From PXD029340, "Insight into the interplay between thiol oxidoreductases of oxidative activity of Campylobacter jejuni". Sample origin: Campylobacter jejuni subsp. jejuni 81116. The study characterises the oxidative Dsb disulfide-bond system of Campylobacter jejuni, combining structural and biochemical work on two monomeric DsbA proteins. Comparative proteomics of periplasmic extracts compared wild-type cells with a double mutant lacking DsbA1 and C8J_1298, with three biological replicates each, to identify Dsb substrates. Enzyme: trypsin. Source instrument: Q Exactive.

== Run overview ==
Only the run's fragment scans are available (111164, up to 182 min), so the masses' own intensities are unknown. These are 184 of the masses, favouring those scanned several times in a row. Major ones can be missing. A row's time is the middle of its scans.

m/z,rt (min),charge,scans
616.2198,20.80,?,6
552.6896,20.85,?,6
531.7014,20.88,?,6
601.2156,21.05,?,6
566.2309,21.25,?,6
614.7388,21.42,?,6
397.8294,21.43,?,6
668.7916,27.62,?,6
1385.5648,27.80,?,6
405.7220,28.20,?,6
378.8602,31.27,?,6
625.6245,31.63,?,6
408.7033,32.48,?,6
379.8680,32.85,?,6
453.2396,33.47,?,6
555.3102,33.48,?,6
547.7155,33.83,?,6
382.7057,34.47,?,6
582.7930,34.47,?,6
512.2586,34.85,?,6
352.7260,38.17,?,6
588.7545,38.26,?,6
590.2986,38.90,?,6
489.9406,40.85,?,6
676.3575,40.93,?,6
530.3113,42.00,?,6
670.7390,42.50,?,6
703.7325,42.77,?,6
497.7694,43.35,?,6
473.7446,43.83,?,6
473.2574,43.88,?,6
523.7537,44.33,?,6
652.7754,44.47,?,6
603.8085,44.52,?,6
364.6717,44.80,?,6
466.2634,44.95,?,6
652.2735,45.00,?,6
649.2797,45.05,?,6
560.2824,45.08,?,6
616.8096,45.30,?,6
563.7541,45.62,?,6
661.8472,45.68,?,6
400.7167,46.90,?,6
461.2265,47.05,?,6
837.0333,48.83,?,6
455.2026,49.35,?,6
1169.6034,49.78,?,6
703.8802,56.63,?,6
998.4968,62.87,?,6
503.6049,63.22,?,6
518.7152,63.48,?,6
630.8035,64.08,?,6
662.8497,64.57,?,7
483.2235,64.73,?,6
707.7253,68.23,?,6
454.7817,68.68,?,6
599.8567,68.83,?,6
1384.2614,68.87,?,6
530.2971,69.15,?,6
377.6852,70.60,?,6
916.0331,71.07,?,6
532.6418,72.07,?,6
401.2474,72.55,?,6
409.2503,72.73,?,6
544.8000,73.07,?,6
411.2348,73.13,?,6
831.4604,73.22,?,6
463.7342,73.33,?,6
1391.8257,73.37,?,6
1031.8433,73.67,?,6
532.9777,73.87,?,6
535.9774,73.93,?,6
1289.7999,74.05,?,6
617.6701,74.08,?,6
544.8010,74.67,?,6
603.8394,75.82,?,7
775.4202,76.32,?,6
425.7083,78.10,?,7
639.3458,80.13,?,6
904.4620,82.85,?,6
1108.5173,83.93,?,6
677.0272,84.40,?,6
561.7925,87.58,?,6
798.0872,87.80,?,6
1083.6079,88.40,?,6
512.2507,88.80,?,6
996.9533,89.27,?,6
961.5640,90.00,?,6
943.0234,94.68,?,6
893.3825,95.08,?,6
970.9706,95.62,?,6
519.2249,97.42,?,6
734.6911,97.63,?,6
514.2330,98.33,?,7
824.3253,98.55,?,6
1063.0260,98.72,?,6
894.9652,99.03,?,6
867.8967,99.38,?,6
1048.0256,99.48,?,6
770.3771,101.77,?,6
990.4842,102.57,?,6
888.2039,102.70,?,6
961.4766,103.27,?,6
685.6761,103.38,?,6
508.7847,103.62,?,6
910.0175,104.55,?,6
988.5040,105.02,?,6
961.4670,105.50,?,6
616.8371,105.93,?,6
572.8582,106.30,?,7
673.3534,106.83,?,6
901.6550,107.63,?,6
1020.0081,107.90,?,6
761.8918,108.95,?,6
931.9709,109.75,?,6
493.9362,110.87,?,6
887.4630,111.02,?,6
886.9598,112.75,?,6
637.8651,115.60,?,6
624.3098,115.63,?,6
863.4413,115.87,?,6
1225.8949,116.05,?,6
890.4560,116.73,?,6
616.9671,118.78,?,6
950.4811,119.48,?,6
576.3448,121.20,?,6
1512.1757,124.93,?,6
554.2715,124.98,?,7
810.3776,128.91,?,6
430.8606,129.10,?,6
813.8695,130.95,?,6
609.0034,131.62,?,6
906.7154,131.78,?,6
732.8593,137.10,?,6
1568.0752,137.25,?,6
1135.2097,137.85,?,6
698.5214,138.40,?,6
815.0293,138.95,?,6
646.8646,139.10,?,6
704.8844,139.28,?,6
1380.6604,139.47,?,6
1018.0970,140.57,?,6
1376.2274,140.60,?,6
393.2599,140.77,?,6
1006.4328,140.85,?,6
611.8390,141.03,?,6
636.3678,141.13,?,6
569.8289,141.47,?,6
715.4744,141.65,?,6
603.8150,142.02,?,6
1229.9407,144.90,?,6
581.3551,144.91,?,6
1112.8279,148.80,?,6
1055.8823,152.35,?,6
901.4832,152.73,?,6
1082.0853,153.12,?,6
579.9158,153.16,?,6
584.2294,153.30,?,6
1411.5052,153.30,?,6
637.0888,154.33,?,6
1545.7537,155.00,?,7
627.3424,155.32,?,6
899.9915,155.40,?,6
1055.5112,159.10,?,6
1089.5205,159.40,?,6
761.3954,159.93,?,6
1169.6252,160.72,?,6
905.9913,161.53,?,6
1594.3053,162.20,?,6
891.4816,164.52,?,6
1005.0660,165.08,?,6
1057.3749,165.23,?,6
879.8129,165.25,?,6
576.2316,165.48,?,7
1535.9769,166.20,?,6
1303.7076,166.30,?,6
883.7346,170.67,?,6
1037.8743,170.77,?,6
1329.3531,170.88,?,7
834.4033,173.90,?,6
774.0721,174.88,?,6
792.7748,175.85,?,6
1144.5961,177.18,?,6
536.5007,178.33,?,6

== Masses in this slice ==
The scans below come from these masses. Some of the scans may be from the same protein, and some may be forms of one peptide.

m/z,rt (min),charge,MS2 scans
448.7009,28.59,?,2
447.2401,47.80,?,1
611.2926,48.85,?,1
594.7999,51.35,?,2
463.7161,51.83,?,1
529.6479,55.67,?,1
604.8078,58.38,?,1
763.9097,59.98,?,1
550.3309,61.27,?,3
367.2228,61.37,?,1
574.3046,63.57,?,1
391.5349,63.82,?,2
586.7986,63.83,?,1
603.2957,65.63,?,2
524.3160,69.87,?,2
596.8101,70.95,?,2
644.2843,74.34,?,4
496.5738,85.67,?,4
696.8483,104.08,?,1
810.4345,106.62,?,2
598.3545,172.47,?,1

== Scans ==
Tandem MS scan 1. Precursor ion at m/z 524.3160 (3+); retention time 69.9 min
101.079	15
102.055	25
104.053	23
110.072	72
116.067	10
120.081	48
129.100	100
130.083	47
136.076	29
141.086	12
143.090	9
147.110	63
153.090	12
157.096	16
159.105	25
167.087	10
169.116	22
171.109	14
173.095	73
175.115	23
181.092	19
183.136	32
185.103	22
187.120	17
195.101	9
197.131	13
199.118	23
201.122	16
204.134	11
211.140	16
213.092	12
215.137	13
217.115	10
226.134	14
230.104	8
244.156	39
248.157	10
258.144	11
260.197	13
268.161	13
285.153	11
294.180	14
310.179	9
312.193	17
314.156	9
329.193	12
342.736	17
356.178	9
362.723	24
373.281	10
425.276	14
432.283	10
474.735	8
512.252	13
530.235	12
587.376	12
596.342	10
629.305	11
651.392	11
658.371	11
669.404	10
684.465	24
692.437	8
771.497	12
Best candidate: KRPLSSMSPTIILK
How sure: probable
Labelled peaks: 147.110 -> y1; 684.465 -> y6; 104.053 -> imm(M); 342.736 -> y6 2+; 260.197 -> y2; 771.497 -> y7; 651.392 -> b6-H2O; 669.404 -> b6; 373.281 -> y3

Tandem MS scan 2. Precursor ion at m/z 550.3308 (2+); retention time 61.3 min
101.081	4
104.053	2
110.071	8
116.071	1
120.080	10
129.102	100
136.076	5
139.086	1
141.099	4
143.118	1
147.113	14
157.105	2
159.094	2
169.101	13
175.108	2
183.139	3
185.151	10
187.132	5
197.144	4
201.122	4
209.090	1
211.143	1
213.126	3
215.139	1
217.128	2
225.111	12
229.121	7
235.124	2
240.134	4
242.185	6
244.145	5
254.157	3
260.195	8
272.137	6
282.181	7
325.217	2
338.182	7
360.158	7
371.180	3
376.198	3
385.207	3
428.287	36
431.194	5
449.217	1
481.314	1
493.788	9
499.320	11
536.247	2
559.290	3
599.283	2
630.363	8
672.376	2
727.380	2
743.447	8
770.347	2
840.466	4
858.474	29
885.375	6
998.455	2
Best candidate: LKDLMAPAIK
How sure: confident
Labelled peaks: 129.102 -> y1-H2O; 428.287 -> y4; 858.474 -> y8; 147.113 -> y1; 499.320 -> y5; 493.788 -> y9 2+; 260.195 -> y2; 630.363 -> y6; 743.447 -> y7; 282.181 -> internal-PAI; 360.158 -> internal-DLM; 242.185 -> b2; 431.194 -> internal-DLMA; 240.134 -> internal-APA; 840.466 -> b8; 104.053 -> imm(M); 672.376 -> b6

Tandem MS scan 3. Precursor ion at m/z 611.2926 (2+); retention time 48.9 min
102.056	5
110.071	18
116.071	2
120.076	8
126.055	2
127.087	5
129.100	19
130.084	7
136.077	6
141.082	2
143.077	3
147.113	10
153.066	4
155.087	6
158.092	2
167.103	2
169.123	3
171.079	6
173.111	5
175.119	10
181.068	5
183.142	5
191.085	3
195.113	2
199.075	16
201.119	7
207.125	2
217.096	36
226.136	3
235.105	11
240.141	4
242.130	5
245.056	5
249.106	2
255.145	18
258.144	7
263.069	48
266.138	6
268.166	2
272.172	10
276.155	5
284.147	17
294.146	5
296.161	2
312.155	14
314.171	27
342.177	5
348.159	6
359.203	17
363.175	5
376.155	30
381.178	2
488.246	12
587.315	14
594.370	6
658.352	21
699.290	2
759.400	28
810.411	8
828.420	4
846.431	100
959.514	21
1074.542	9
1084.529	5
Best candidate: M(+15.99)DISTAVESPR
How sure: confident
Labelled peaks: 846.431 -> y8; 263.069 -> b2; 376.155 -> b3; 759.400 -> y7; 658.352 -> y6; 959.514 -> y9; 255.145 -> y2-NH3; 359.203 -> y3; 312.155 -> b3-CH4SO; 587.315 -> y5; 488.246 -> y4; 272.172 -> y2; 175.119 -> y1; 1074.542 -> y10; 348.159 -> a3; 245.056 -> b2-H2O; 342.177 -> y3-NH3; 102.056 -> imm(E); 828.420 -> y8-H2O; 158.092 -> y1-NH3

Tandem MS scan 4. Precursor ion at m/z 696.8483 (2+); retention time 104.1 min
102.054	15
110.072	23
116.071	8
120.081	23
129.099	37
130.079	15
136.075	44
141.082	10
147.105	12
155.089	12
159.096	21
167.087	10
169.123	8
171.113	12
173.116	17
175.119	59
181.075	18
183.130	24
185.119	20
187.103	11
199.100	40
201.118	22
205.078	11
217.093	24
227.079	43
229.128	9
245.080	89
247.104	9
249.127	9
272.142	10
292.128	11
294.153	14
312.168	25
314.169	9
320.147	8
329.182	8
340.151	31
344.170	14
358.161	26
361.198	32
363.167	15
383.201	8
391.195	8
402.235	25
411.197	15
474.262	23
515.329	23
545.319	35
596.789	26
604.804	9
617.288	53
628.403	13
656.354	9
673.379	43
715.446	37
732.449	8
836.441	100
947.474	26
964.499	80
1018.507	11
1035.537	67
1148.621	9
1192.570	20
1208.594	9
Best candidate: EDLAQYQAIWR
How sure: confident
Labelled peaks: 836.441 -> y6; 245.080 -> b2; 964.499 -> y7; 1035.537 -> y8; 175.119 -> y1; 136.075 -> imm(Y); 673.379 -> y5; 545.319 -> y4; 361.198 -> y2; 340.151 -> b3-H2O; 358.161 -> b3; 947.474 -> y7-NH3; 102.054 -> a1; 363.167 -> internal-AQY; 344.170 -> y2-NH3; 1018.507 -> y8-NH3; 292.128 -> internal-QY; 1148.621 -> y9; 656.354 -> y5-NH3

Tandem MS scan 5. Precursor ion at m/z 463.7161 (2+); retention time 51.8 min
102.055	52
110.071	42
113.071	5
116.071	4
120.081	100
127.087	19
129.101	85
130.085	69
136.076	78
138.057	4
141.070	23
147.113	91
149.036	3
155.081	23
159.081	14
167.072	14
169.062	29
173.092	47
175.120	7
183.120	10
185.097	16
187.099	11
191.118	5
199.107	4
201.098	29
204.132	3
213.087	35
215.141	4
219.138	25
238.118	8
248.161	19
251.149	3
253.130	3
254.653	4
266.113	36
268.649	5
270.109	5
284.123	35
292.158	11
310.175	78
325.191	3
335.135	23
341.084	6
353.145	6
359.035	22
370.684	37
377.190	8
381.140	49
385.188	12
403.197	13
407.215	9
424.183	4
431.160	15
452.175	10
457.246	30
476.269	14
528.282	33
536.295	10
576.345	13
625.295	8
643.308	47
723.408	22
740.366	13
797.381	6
Best candidate: EGPDAFYK
How sure: confident
Labelled peaks: 120.081 -> imm(F); 147.113 -> y1; 129.101 -> y1-H2O; 310.175 -> y2; 136.076 -> imm(Y); 130.085 -> y1-NH3; 102.055 -> a1; 381.140 -> b4-H2O; 643.308 -> y5; 370.684 -> y6 2+; 266.113 -> b3-H2O; 213.087 -> internal-PD; 284.123 -> b3; 528.282 -> y4; 457.246 -> y3; 169.062 -> b2-H2O; 155.081 -> internal-GP; 127.087 -> internal-GP-CO; 740.366 -> y6; 452.175 -> b5-H2O; 625.295 -> y5-H2O; 797.381 -> y7; 270.109 -> internal-GPD

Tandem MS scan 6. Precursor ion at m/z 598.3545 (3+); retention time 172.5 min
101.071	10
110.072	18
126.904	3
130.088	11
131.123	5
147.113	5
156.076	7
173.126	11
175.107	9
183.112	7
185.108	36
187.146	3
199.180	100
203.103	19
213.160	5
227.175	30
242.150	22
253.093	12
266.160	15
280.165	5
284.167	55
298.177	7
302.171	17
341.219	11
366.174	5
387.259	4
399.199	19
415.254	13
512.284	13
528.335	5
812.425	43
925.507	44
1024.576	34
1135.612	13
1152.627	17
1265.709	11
Best candidate: IITTVLQVISNVIDHK
How sure: confident
Labelled peaks: 199.180 -> a2; 284.167 -> y2; 925.507 -> y8; 812.425 -> y7; 1024.576 -> y9; 227.175 -> b2; 242.150 -> internal-LQ; 203.103 -> internal-TT; 399.199 -> y3; 110.072 -> imm(H); 1152.627 -> y10; 302.171 -> internal-TTV; 266.160 -> y2-H2O; 512.284 -> y4; 1135.612 -> y10-NH3; 415.254 -> internal-ITTV; 253.093 -> internal-DH; 1265.709 -> y11; 341.219 -> internal-VLQ; 130.088 -> y1-NH3; 101.071 -> imm(Q); 175.107 -> internal-TT-CO; 147.113 -> y1; 528.335 -> b5; 213.160 -> internal-VL; 366.174 -> internal-IDH

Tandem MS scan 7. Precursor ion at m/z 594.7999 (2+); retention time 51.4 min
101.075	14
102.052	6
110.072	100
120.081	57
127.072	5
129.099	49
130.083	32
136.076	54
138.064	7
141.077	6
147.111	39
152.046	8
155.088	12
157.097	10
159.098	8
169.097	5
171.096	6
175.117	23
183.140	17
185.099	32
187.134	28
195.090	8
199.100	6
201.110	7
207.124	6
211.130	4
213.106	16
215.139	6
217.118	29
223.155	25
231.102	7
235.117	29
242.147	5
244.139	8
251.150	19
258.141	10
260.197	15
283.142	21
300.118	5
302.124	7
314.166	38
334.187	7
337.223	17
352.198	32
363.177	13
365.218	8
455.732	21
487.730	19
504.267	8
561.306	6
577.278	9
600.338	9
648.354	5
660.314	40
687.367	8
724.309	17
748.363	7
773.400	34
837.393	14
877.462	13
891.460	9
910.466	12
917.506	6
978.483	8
Best candidate: TLHIM(+15.99)AEAMR
How sure: probable
Labelled peaks: 110.072 -> imm(H); 660.314 -> y6-CH4SO; 773.400 -> y7-CH4SO; 352.198 -> b3; 175.117 -> y1; 455.732 -> y8-CH4SO 2+; 487.730 -> y8 2+; 724.309 -> y6; 837.393 -> y7; 577.278 -> y5; 334.187 -> b3-H2O; 215.139 -> b2

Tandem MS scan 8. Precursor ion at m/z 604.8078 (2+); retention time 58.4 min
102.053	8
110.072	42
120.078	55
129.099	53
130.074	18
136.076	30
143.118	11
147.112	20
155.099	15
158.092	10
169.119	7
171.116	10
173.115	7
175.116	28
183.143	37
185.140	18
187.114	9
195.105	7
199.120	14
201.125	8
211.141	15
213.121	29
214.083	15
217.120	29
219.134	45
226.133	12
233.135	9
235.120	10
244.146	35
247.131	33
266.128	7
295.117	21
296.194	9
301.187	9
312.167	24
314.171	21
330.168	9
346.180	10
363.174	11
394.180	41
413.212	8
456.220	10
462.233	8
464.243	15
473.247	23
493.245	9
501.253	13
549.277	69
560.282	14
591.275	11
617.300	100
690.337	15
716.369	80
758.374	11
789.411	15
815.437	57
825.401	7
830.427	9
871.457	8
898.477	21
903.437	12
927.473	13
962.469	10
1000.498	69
Best candidate: VFM(+15.99)VVGSPGGSR
How sure: confident
Labelled peaks: 617.300 -> y7; 716.369 -> y8; 815.437 -> y9; 120.078 -> imm(F); 394.180 -> b3; 175.116 -> y1; 473.247 -> y5; 898.477 -> y10-CH4SO; 560.282 -> y6; 962.469 -> y10; 158.092 -> y1-NH3; 456.220 -> y5-NH3; 346.180 -> internal-M(+15.99)VV; 493.245 -> b4

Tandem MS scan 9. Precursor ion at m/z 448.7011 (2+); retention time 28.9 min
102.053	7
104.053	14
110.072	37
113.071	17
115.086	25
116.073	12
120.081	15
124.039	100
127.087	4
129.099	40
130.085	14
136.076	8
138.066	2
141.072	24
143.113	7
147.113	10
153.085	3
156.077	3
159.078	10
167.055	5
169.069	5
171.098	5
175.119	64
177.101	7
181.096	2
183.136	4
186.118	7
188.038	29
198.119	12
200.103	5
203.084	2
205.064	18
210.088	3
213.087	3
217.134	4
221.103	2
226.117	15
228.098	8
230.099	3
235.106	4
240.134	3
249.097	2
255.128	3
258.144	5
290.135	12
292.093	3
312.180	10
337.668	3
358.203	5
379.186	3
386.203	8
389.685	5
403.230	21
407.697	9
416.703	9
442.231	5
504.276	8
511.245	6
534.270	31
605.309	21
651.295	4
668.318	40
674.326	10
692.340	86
Best candidate: GM(+15.99)SAMLDR
How sure: confident
Labelled peaks: 692.340 -> y6; 175.119 -> y1; 534.270 -> y4; 403.230 -> y3; 605.309 -> y5; 205.064 -> b2; 104.053 -> imm(M); 674.326 -> y6-H2O; 416.703 -> precursor-CH4SO 2+; 386.203 -> y3-NH3; 228.098 -> b3-CH4SO; 292.093 -> b3; 337.668 -> y6-H2O 2+

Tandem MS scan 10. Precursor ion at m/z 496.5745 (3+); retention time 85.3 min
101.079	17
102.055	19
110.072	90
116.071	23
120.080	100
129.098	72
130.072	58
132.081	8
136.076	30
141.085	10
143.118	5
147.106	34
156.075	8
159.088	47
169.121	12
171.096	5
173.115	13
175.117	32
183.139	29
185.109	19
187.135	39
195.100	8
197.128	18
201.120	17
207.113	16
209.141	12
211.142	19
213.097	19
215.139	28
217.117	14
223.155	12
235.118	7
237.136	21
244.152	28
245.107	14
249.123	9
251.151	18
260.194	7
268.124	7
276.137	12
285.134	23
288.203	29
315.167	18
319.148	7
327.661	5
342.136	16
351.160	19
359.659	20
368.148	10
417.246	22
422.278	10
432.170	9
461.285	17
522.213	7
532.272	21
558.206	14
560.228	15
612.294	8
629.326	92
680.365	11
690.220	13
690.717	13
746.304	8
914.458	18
Best candidate: FHM(+15.99)QWLPDEIR
How sure: confident
Labelled peaks: 120.080 -> imm(F); 629.326 -> y5; 110.072 -> imm(H); 175.117 -> y1; 288.203 -> y2; 285.134 -> b2; 417.246 -> y3; 532.272 -> y4; 102.055 -> imm(E); 315.167 -> y5 2+; 560.228 -> b4; 432.170 -> b3; 746.304 -> b5; 612.294 -> y5-NH3

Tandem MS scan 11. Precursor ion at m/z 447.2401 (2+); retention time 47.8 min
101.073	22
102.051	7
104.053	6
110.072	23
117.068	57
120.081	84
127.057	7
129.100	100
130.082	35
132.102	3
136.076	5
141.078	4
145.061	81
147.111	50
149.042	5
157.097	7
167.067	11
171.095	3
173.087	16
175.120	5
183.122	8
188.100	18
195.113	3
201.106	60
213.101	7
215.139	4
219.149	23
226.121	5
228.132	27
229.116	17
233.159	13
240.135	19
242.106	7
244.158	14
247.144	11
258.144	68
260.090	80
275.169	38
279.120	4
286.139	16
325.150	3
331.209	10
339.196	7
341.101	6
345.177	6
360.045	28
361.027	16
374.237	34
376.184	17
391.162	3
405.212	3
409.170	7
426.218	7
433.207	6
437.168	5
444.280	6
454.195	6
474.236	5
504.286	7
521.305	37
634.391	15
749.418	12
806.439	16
Best candidate: SGDLFVQK
How sure: confident
Labelled peaks: 120.081 -> imm(F); 145.061 -> b2; 260.090 -> b3; 258.144 -> y2-NH3; 147.111 -> y1; 275.169 -> y2; 521.305 -> y4; 374.237 -> y3; 228.132 -> internal-VQ; 219.149 -> internal-FV-CO; 376.184 -> internal-DLF; 229.116 -> internal-DL; 286.139 -> internal-GDL; 806.439 -> y7; 634.391 -> y5; 749.418 -> y6; 247.144 -> internal-FV; 504.286 -> y4-NH3; 433.207 -> internal-GDLF

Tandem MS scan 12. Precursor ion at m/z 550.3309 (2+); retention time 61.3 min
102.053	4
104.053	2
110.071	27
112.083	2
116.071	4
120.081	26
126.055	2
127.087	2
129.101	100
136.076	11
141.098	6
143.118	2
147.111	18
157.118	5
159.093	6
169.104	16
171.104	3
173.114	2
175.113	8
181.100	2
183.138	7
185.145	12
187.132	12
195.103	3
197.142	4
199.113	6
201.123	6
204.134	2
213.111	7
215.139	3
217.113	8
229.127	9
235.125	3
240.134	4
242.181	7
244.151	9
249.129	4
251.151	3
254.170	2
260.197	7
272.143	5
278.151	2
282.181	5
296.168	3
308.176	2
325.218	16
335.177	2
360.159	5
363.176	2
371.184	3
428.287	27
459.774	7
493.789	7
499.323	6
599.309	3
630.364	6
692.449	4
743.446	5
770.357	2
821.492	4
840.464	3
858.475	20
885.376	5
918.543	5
The same precursor as scan 2 and at about the same time. Shared peaks include scan 2's y1, y2, y4, y5, y6, y7, y8 and y9 2+.
Best candidate: LKDLMAPAIK
How sure: confident
Labelled peaks: 129.101 -> y1-H2O; 428.287 -> y4; 858.475 -> y8; 147.111 -> y1; 260.197 -> y2; 493.789 -> y9 2+; 499.323 -> y5; 630.364 -> y6; 743.446 -> y7; 840.464 -> b8; 104.053 -> imm(M)

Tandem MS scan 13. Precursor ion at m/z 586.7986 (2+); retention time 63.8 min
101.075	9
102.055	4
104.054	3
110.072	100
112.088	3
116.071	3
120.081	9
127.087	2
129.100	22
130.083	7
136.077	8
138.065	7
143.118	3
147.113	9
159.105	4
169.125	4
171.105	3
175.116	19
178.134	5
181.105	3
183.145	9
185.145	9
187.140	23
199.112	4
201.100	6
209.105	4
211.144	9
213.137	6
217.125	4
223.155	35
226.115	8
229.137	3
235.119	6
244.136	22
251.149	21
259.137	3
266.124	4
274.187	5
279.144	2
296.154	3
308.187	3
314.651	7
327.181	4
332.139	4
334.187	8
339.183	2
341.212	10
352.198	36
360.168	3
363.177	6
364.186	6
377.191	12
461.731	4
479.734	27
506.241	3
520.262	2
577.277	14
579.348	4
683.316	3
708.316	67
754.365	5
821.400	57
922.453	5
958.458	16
Compared with scan 7, the neutral mass is about 16.00 Da lighter. Shared peaks include scan 7's b3, y1 and y5. Shifted by that mass, divided by the ion's charge: that scan's y6 to 708.316, y7 to 821.400, y8 2+ to 479.734.
Best candidate: TLHIMAEAMR
How sure: confident
Labelled peaks: 110.072 -> imm(H); 708.316 -> y6; 821.400 -> y7; 352.198 -> b3; 223.155 -> internal-LH-CO; 479.734 -> y8 2+; 251.149 -> internal-LH; 175.116 -> y1; 958.458 -> y8; 577.277 -> y5; 377.191 -> y3; 334.187 -> b6 2+; 102.055 -> imm(E); 104.054 -> imm(M); 506.241 -> y4; 360.168 -> y3-NH3; 112.088 -> imm(R-NH3)

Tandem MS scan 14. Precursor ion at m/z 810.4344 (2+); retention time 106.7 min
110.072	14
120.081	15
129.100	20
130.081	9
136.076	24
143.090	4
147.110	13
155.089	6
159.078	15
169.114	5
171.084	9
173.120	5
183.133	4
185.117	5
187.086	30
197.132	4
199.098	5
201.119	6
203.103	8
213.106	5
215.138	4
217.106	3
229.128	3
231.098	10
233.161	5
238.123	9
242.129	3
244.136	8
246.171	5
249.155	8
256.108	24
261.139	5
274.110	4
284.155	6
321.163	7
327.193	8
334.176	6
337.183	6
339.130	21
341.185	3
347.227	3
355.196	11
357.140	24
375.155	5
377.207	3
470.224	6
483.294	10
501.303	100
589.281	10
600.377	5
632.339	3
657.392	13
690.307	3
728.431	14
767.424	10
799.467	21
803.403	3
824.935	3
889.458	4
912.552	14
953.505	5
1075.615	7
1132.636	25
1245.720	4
Best candidate: DASTIGYLAAGVPGTVK
How sure: confident
Labelled peaks: 501.303 -> y5; 1132.636 -> y12; 136.076 -> imm(Y); 357.140 -> b4-H2O; 799.467 -> y9; 159.078 -> a2; 728.431 -> y8; 912.552 -> y10; 657.392 -> y7; 147.110 -> y1; 355.196 -> internal-VPGT; 483.294 -> y5-H2O; 1075.615 -> y11; 470.224 -> b5-H2O; 334.176 -> internal-IGY; 375.155 -> b4; 600.377 -> y6; 215.138 -> internal-TI; 1245.720 -> y13; 690.307 -> b7-H2O; 347.227 -> y3

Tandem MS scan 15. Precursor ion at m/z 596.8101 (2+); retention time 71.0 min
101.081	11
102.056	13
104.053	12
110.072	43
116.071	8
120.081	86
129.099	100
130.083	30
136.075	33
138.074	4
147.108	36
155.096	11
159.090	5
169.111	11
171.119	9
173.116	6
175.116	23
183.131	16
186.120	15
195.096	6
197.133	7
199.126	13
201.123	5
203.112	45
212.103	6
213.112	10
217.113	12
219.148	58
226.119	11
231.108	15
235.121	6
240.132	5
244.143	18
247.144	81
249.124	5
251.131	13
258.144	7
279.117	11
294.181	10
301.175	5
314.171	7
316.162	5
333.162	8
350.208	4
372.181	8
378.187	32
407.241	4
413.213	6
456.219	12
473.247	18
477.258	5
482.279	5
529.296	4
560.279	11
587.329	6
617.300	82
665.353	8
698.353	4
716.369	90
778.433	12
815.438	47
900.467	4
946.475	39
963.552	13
Relative to scan 8, the neutral mass is about 16.00 Da lighter. The peaks in common include that scan's y1, y5, y6, y7, y8 and y9. Shifted by that mass: that scan's b3 to 378.187, b4 to 477.258, y10 to 946.475.
Best candidate: VFMVVGSPGGSR
How sure: confident
Labelled peaks: 716.369 -> y8; 120.081 -> imm(F); 617.300 -> y7; 247.144 -> b2; 219.148 -> a2; 815.438 -> y9; 946.475 -> y10; 378.187 -> b3; 175.116 -> y1; 244.143 -> y2-H2O; 473.247 -> y5; 456.219 -> y5-NH3; 104.053 -> imm(M); 560.279 -> y6; 279.117 -> internal-FM; 212.103 -> internal-PGG; 477.258 -> b4; 698.353 -> y8-H2O

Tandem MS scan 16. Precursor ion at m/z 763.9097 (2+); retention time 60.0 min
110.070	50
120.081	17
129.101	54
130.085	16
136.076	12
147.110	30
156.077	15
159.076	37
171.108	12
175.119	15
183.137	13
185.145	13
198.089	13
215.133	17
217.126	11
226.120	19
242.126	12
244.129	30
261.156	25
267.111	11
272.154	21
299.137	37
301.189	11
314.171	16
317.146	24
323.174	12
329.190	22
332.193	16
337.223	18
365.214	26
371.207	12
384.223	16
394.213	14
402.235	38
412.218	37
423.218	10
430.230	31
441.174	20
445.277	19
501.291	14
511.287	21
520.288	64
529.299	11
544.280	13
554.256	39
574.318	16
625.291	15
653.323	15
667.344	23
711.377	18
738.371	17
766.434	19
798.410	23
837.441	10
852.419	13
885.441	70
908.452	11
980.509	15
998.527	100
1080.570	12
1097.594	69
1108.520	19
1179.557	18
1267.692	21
Best candidate: TGTGLVLSSHELANK
How sure: confident
Labelled peaks: 998.527 -> y9; 885.441 -> y8; 1097.594 -> y10; 129.101 -> y1-H2O; 110.070 -> imm(H); 402.235 -> a5; 412.218 -> b5-H2O; 299.137 -> b4-H2O; 159.076 -> b2; 430.230 -> b5; 244.129 -> y2-NH3; 147.110 -> y1; 261.156 -> y2; 317.146 -> b4; 798.410 -> y7; 511.287 -> b6-H2O; 1267.692 -> y12; 441.174 -> internal-SSHE; 445.277 -> y4; 711.377 -> y6; 574.318 -> y5; 130.085 -> y1-NH3; 332.193 -> y3; 314.171 -> internal-ELA; 980.509 -> y9-H2O; 1080.570 -> y10-NH3; 267.111 -> internal-HE; 529.299 -> b6

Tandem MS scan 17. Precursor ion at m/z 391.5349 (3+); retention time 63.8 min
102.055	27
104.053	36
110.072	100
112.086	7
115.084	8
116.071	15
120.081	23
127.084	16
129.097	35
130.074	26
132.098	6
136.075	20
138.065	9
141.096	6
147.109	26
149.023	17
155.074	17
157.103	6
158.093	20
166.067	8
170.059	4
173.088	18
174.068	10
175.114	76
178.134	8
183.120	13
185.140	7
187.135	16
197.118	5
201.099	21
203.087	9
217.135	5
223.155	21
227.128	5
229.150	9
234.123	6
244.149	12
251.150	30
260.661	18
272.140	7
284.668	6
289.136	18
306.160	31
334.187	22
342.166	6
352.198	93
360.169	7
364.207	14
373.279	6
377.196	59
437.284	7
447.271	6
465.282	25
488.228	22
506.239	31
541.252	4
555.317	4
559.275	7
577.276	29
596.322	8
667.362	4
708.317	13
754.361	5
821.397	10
Same neutral mass as scan 13, in a different charge state and at about the same time. The peaks in common include scan 13's b3, b6 2+, y3, y4, y5, y6 and y7.
Best candidate: TLHIMAEAMR
How sure: confident
Labelled peaks: 110.072 -> imm(H); 352.198 -> b3; 377.196 -> y3; 104.053 -> imm(M); 306.160 -> y2; 506.239 -> y4; 251.150 -> internal-LH; 577.276 -> y5; 102.055 -> imm(E); 465.282 -> b4; 488.228 -> y4-H2O; 334.187 -> b6 2+; 223.155 -> internal-LH-CO; 158.093 -> y1-NH3; 708.317 -> y6; 821.397 -> y7; 596.322 -> b5; 112.086 -> imm(R-NH3); 437.284 -> a4; 360.169 -> y3-NH3; 447.271 -> b4-H2O; 667.362 -> b6

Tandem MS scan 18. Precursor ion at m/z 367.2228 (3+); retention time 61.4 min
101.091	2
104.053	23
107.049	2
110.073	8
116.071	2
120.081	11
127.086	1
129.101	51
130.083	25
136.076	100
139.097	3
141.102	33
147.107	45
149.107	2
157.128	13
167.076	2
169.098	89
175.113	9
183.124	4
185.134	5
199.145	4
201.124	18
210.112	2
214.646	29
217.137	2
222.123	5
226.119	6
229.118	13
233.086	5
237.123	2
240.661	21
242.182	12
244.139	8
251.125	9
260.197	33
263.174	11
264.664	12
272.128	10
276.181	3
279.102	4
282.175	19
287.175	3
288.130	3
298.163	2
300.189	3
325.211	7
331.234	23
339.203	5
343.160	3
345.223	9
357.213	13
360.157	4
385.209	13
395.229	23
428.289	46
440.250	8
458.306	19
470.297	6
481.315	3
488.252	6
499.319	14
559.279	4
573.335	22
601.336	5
The same neutral mass as scan 2, at another charge and at about the same time. Recurring here: that scan's y2, y4 and y5.
Best candidate: LKDLMAPAIK
How sure: confident
Labelled peaks: 129.101 -> y1-H2O; 428.289 -> y4; 260.197 -> y2; 214.646 -> y4 2+; 331.234 -> y3; 104.053 -> imm(M); 499.319 -> y5; 357.213 -> b3; 470.297 -> b4; 488.252 -> internal-KDLM; 601.336 -> b5; 339.203 -> b3-H2O; 360.157 -> internal-DLM

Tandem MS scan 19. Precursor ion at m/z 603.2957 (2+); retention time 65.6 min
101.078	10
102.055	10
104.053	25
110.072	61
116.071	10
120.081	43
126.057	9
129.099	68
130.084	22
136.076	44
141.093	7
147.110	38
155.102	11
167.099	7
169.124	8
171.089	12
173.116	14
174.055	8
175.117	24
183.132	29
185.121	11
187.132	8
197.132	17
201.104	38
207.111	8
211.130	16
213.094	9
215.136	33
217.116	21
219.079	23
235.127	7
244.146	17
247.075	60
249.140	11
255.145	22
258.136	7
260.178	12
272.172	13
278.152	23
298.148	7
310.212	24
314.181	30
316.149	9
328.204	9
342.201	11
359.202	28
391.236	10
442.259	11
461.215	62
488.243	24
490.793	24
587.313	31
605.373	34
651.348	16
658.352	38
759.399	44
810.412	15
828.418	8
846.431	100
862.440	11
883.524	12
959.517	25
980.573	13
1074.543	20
Against scan 3, this peptide measures about 15.99 Da lighter. The peaks in common include scan 3's y3, y4, y5, y6, y7, y8, y9 and y10. Moved by the same mass: that scan's b2 to 247.075.
Best candidate: MDISTAVESPR
How sure: confident
Labelled peaks: 846.431 -> y8; 247.075 -> b2; 759.399 -> y7; 658.352 -> y6; 587.313 -> y5; 359.202 -> y3; 104.053 -> imm(M); 959.517 -> y9; 175.117 -> y1; 488.243 -> y4; 219.079 -> a2; 255.145 -> y2-NH3; 1074.543 -> y10; 272.172 -> y2; 102.055 -> imm(E); 316.149 -> internal-DIS; 828.418 -> y8-H2O

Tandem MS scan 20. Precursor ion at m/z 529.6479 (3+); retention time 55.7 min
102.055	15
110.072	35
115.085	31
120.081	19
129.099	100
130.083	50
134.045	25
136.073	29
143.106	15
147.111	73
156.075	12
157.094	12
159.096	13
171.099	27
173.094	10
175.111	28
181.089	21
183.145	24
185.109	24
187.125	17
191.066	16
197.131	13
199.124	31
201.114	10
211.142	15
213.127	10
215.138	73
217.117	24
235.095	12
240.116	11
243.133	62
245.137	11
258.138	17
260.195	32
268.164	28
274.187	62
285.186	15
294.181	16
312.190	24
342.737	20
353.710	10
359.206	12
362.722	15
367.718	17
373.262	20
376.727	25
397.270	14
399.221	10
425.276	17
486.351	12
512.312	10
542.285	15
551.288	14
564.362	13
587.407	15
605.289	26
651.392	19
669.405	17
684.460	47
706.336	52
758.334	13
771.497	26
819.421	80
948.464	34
Relative to scan 1, the neutral mass is about 16.00 Da heavier. Shared peaks include that scan's b6, y1, y2, y6, y6 2+ and y7.
Best candidate: KRPLSSM(+15.99)SPTIILK
How sure: confident
Labelled peaks: 147.111 -> y1; 684.460 -> y6; 260.195 -> y2; 771.497 -> y7; 342.737 -> y6 2+; 651.392 -> b6-H2O; 669.405 -> b6; 542.285 -> b10-H2O 2+; 143.106 -> b2 2+; 587.407 -> y5; 551.288 -> b10 2+; 564.362 -> b5-H2O

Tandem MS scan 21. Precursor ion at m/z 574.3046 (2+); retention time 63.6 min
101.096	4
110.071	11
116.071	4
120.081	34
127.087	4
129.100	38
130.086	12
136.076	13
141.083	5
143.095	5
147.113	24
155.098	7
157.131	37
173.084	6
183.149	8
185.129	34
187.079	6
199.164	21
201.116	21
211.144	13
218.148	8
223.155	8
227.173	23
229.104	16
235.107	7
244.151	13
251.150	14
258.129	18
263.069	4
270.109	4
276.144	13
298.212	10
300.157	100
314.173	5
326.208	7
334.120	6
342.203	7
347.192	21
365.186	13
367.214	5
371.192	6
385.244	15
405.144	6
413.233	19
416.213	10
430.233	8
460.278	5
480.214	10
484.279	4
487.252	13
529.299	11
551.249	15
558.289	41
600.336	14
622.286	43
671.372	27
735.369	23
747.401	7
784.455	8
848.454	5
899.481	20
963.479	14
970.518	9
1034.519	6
Best candidate: IADLIAADM(+15.99)AK
How sure: confident
Labelled peaks: 300.157 -> b3; 622.286 -> y6; 558.289 -> y6-CH4SO; 157.131 -> a2; 185.129 -> b2; 671.372 -> y7-CH4SO; 147.113 -> y1; 735.369 -> y7; 899.481 -> y9-CH4SO; 551.249 -> y5; 963.479 -> y9; 487.252 -> y5-CH4SO; 365.186 -> y3; 130.086 -> y1-NH3; 480.214 -> y4; 416.213 -> y8-NH3 2+; 298.212 -> internal-LIA; 970.518 -> y10-CH4SO; 784.455 -> y8-CH4SO; 218.148 -> y2; 342.203 -> internal-DLI; 1034.519 -> y10; 371.192 -> internal-IAAD; 405.144 -> internal-AADM(+15.99); 848.454 -> y8

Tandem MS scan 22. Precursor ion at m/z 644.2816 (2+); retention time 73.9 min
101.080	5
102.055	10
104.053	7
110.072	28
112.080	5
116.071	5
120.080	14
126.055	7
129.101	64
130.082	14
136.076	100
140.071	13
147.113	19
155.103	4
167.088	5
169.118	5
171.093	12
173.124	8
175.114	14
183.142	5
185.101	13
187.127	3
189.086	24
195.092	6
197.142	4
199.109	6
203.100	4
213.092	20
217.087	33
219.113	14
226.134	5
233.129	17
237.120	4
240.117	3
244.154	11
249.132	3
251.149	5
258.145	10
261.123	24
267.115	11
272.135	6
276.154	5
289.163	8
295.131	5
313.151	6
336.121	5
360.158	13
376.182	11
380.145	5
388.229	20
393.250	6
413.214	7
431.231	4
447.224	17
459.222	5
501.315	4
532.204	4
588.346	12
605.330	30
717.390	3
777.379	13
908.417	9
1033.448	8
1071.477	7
Best candidate: SEYMGDPDFVK
How sure: confident
Labelled peaks: 136.076 -> imm(Y); 129.101 -> y1-H2O; 605.330 -> y5; 189.086 -> a2; 147.113 -> y1; 120.080 -> imm(F); 360.158 -> internal-PDF; 777.379 -> y7; 102.055 -> imm(E); 908.417 -> y8; 104.053 -> imm(M); 1071.477 -> y9; 393.250 -> y3; 459.222 -> internal-PDFV; 380.145 -> b3

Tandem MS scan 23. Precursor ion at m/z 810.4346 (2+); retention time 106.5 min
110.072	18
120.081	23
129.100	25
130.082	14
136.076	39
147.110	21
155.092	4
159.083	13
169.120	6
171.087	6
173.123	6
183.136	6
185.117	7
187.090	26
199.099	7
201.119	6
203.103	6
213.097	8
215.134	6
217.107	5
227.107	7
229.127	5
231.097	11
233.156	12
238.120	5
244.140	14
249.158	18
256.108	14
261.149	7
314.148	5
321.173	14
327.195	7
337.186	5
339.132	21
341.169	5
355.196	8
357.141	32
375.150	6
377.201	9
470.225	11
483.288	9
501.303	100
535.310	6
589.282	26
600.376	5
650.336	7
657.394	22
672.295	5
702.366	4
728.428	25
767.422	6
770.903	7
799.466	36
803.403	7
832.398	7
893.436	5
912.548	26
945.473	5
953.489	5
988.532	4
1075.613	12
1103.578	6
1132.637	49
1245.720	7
The same precursor as scan 14 and at about the same time. The peaks in common include scan 14's y6, y7, y8, y9, y10, y11, y12 and y13.
Best candidate: DASTIGYLAAGVPGTVK
How sure: confident
Labelled peaks: 501.303 -> y5; 1132.637 -> y12; 136.076 -> imm(Y); 799.466 -> y9; 357.141 -> b4-H2O; 912.548 -> y10; 728.428 -> y8; 657.394 -> y7; 147.110 -> y1; 1075.613 -> y11; 470.225 -> b5-H2O; 483.288 -> y5-H2O; 355.196 -> internal-VPGT; 1245.720 -> y13; 375.150 -> b4; 600.376 -> y6; 945.473 -> b10-H2O

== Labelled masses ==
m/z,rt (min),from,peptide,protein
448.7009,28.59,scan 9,GM(+15.99)SAMLDR,ggt
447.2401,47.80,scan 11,SGDLFVQK,ggt
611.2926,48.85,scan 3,M(+15.99)DISTAVESPR,ggt
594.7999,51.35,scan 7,TLHIM(+15.99)AEAMR,ggt
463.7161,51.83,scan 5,EGPDAFYK,ggt
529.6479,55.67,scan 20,KRPLSSM(+15.99)SPTIILK,ggt
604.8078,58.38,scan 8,VFM(+15.99)VVGSPGGSR,ggt
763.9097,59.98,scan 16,TGTGLVLSSHELANK,ggt
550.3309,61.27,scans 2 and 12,LKDLMAPAIK,ggt
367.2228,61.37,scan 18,LKDLMAPAIK,ggt
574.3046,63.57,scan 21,IADLIAADM(+15.99)AK,ggt
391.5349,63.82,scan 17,TLHIMAEAMR,ggt
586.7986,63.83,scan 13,TLHIMAEAMR,ggt
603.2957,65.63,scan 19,MDISTAVESPR,ggt
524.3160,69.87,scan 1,KRPLSSMSPTIILK,ggt
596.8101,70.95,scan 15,VFMVVGSPGGSR,ggt
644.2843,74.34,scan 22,SEYMGDPDFVK,ggt
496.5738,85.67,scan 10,FHM(+15.99)QWLPDEIR,ggt
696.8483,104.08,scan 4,EDLAQYQAIWR,ggt
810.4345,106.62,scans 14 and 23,DASTIGYLAAGVPGTVK,ggt
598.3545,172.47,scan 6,IITTVLQVISNVIDHK,ggt

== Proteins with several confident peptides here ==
- Scans 1, 2, 3, 4, 5, 6, 7, 8, 9, 10, 11, 12, 13, 14, 15, 16, 17, 18, 19, 20, 21, 22 and 23: 15 peptides of Glutathione hydrolase proenzyme (ggt, Q29XW9). These scans cover residues 26-40, 116-140, 146-155, 198-205, 217-224, 227-237, 245-255, 302-311, 318-328, 438-451 and 455-504 of its 556 residues.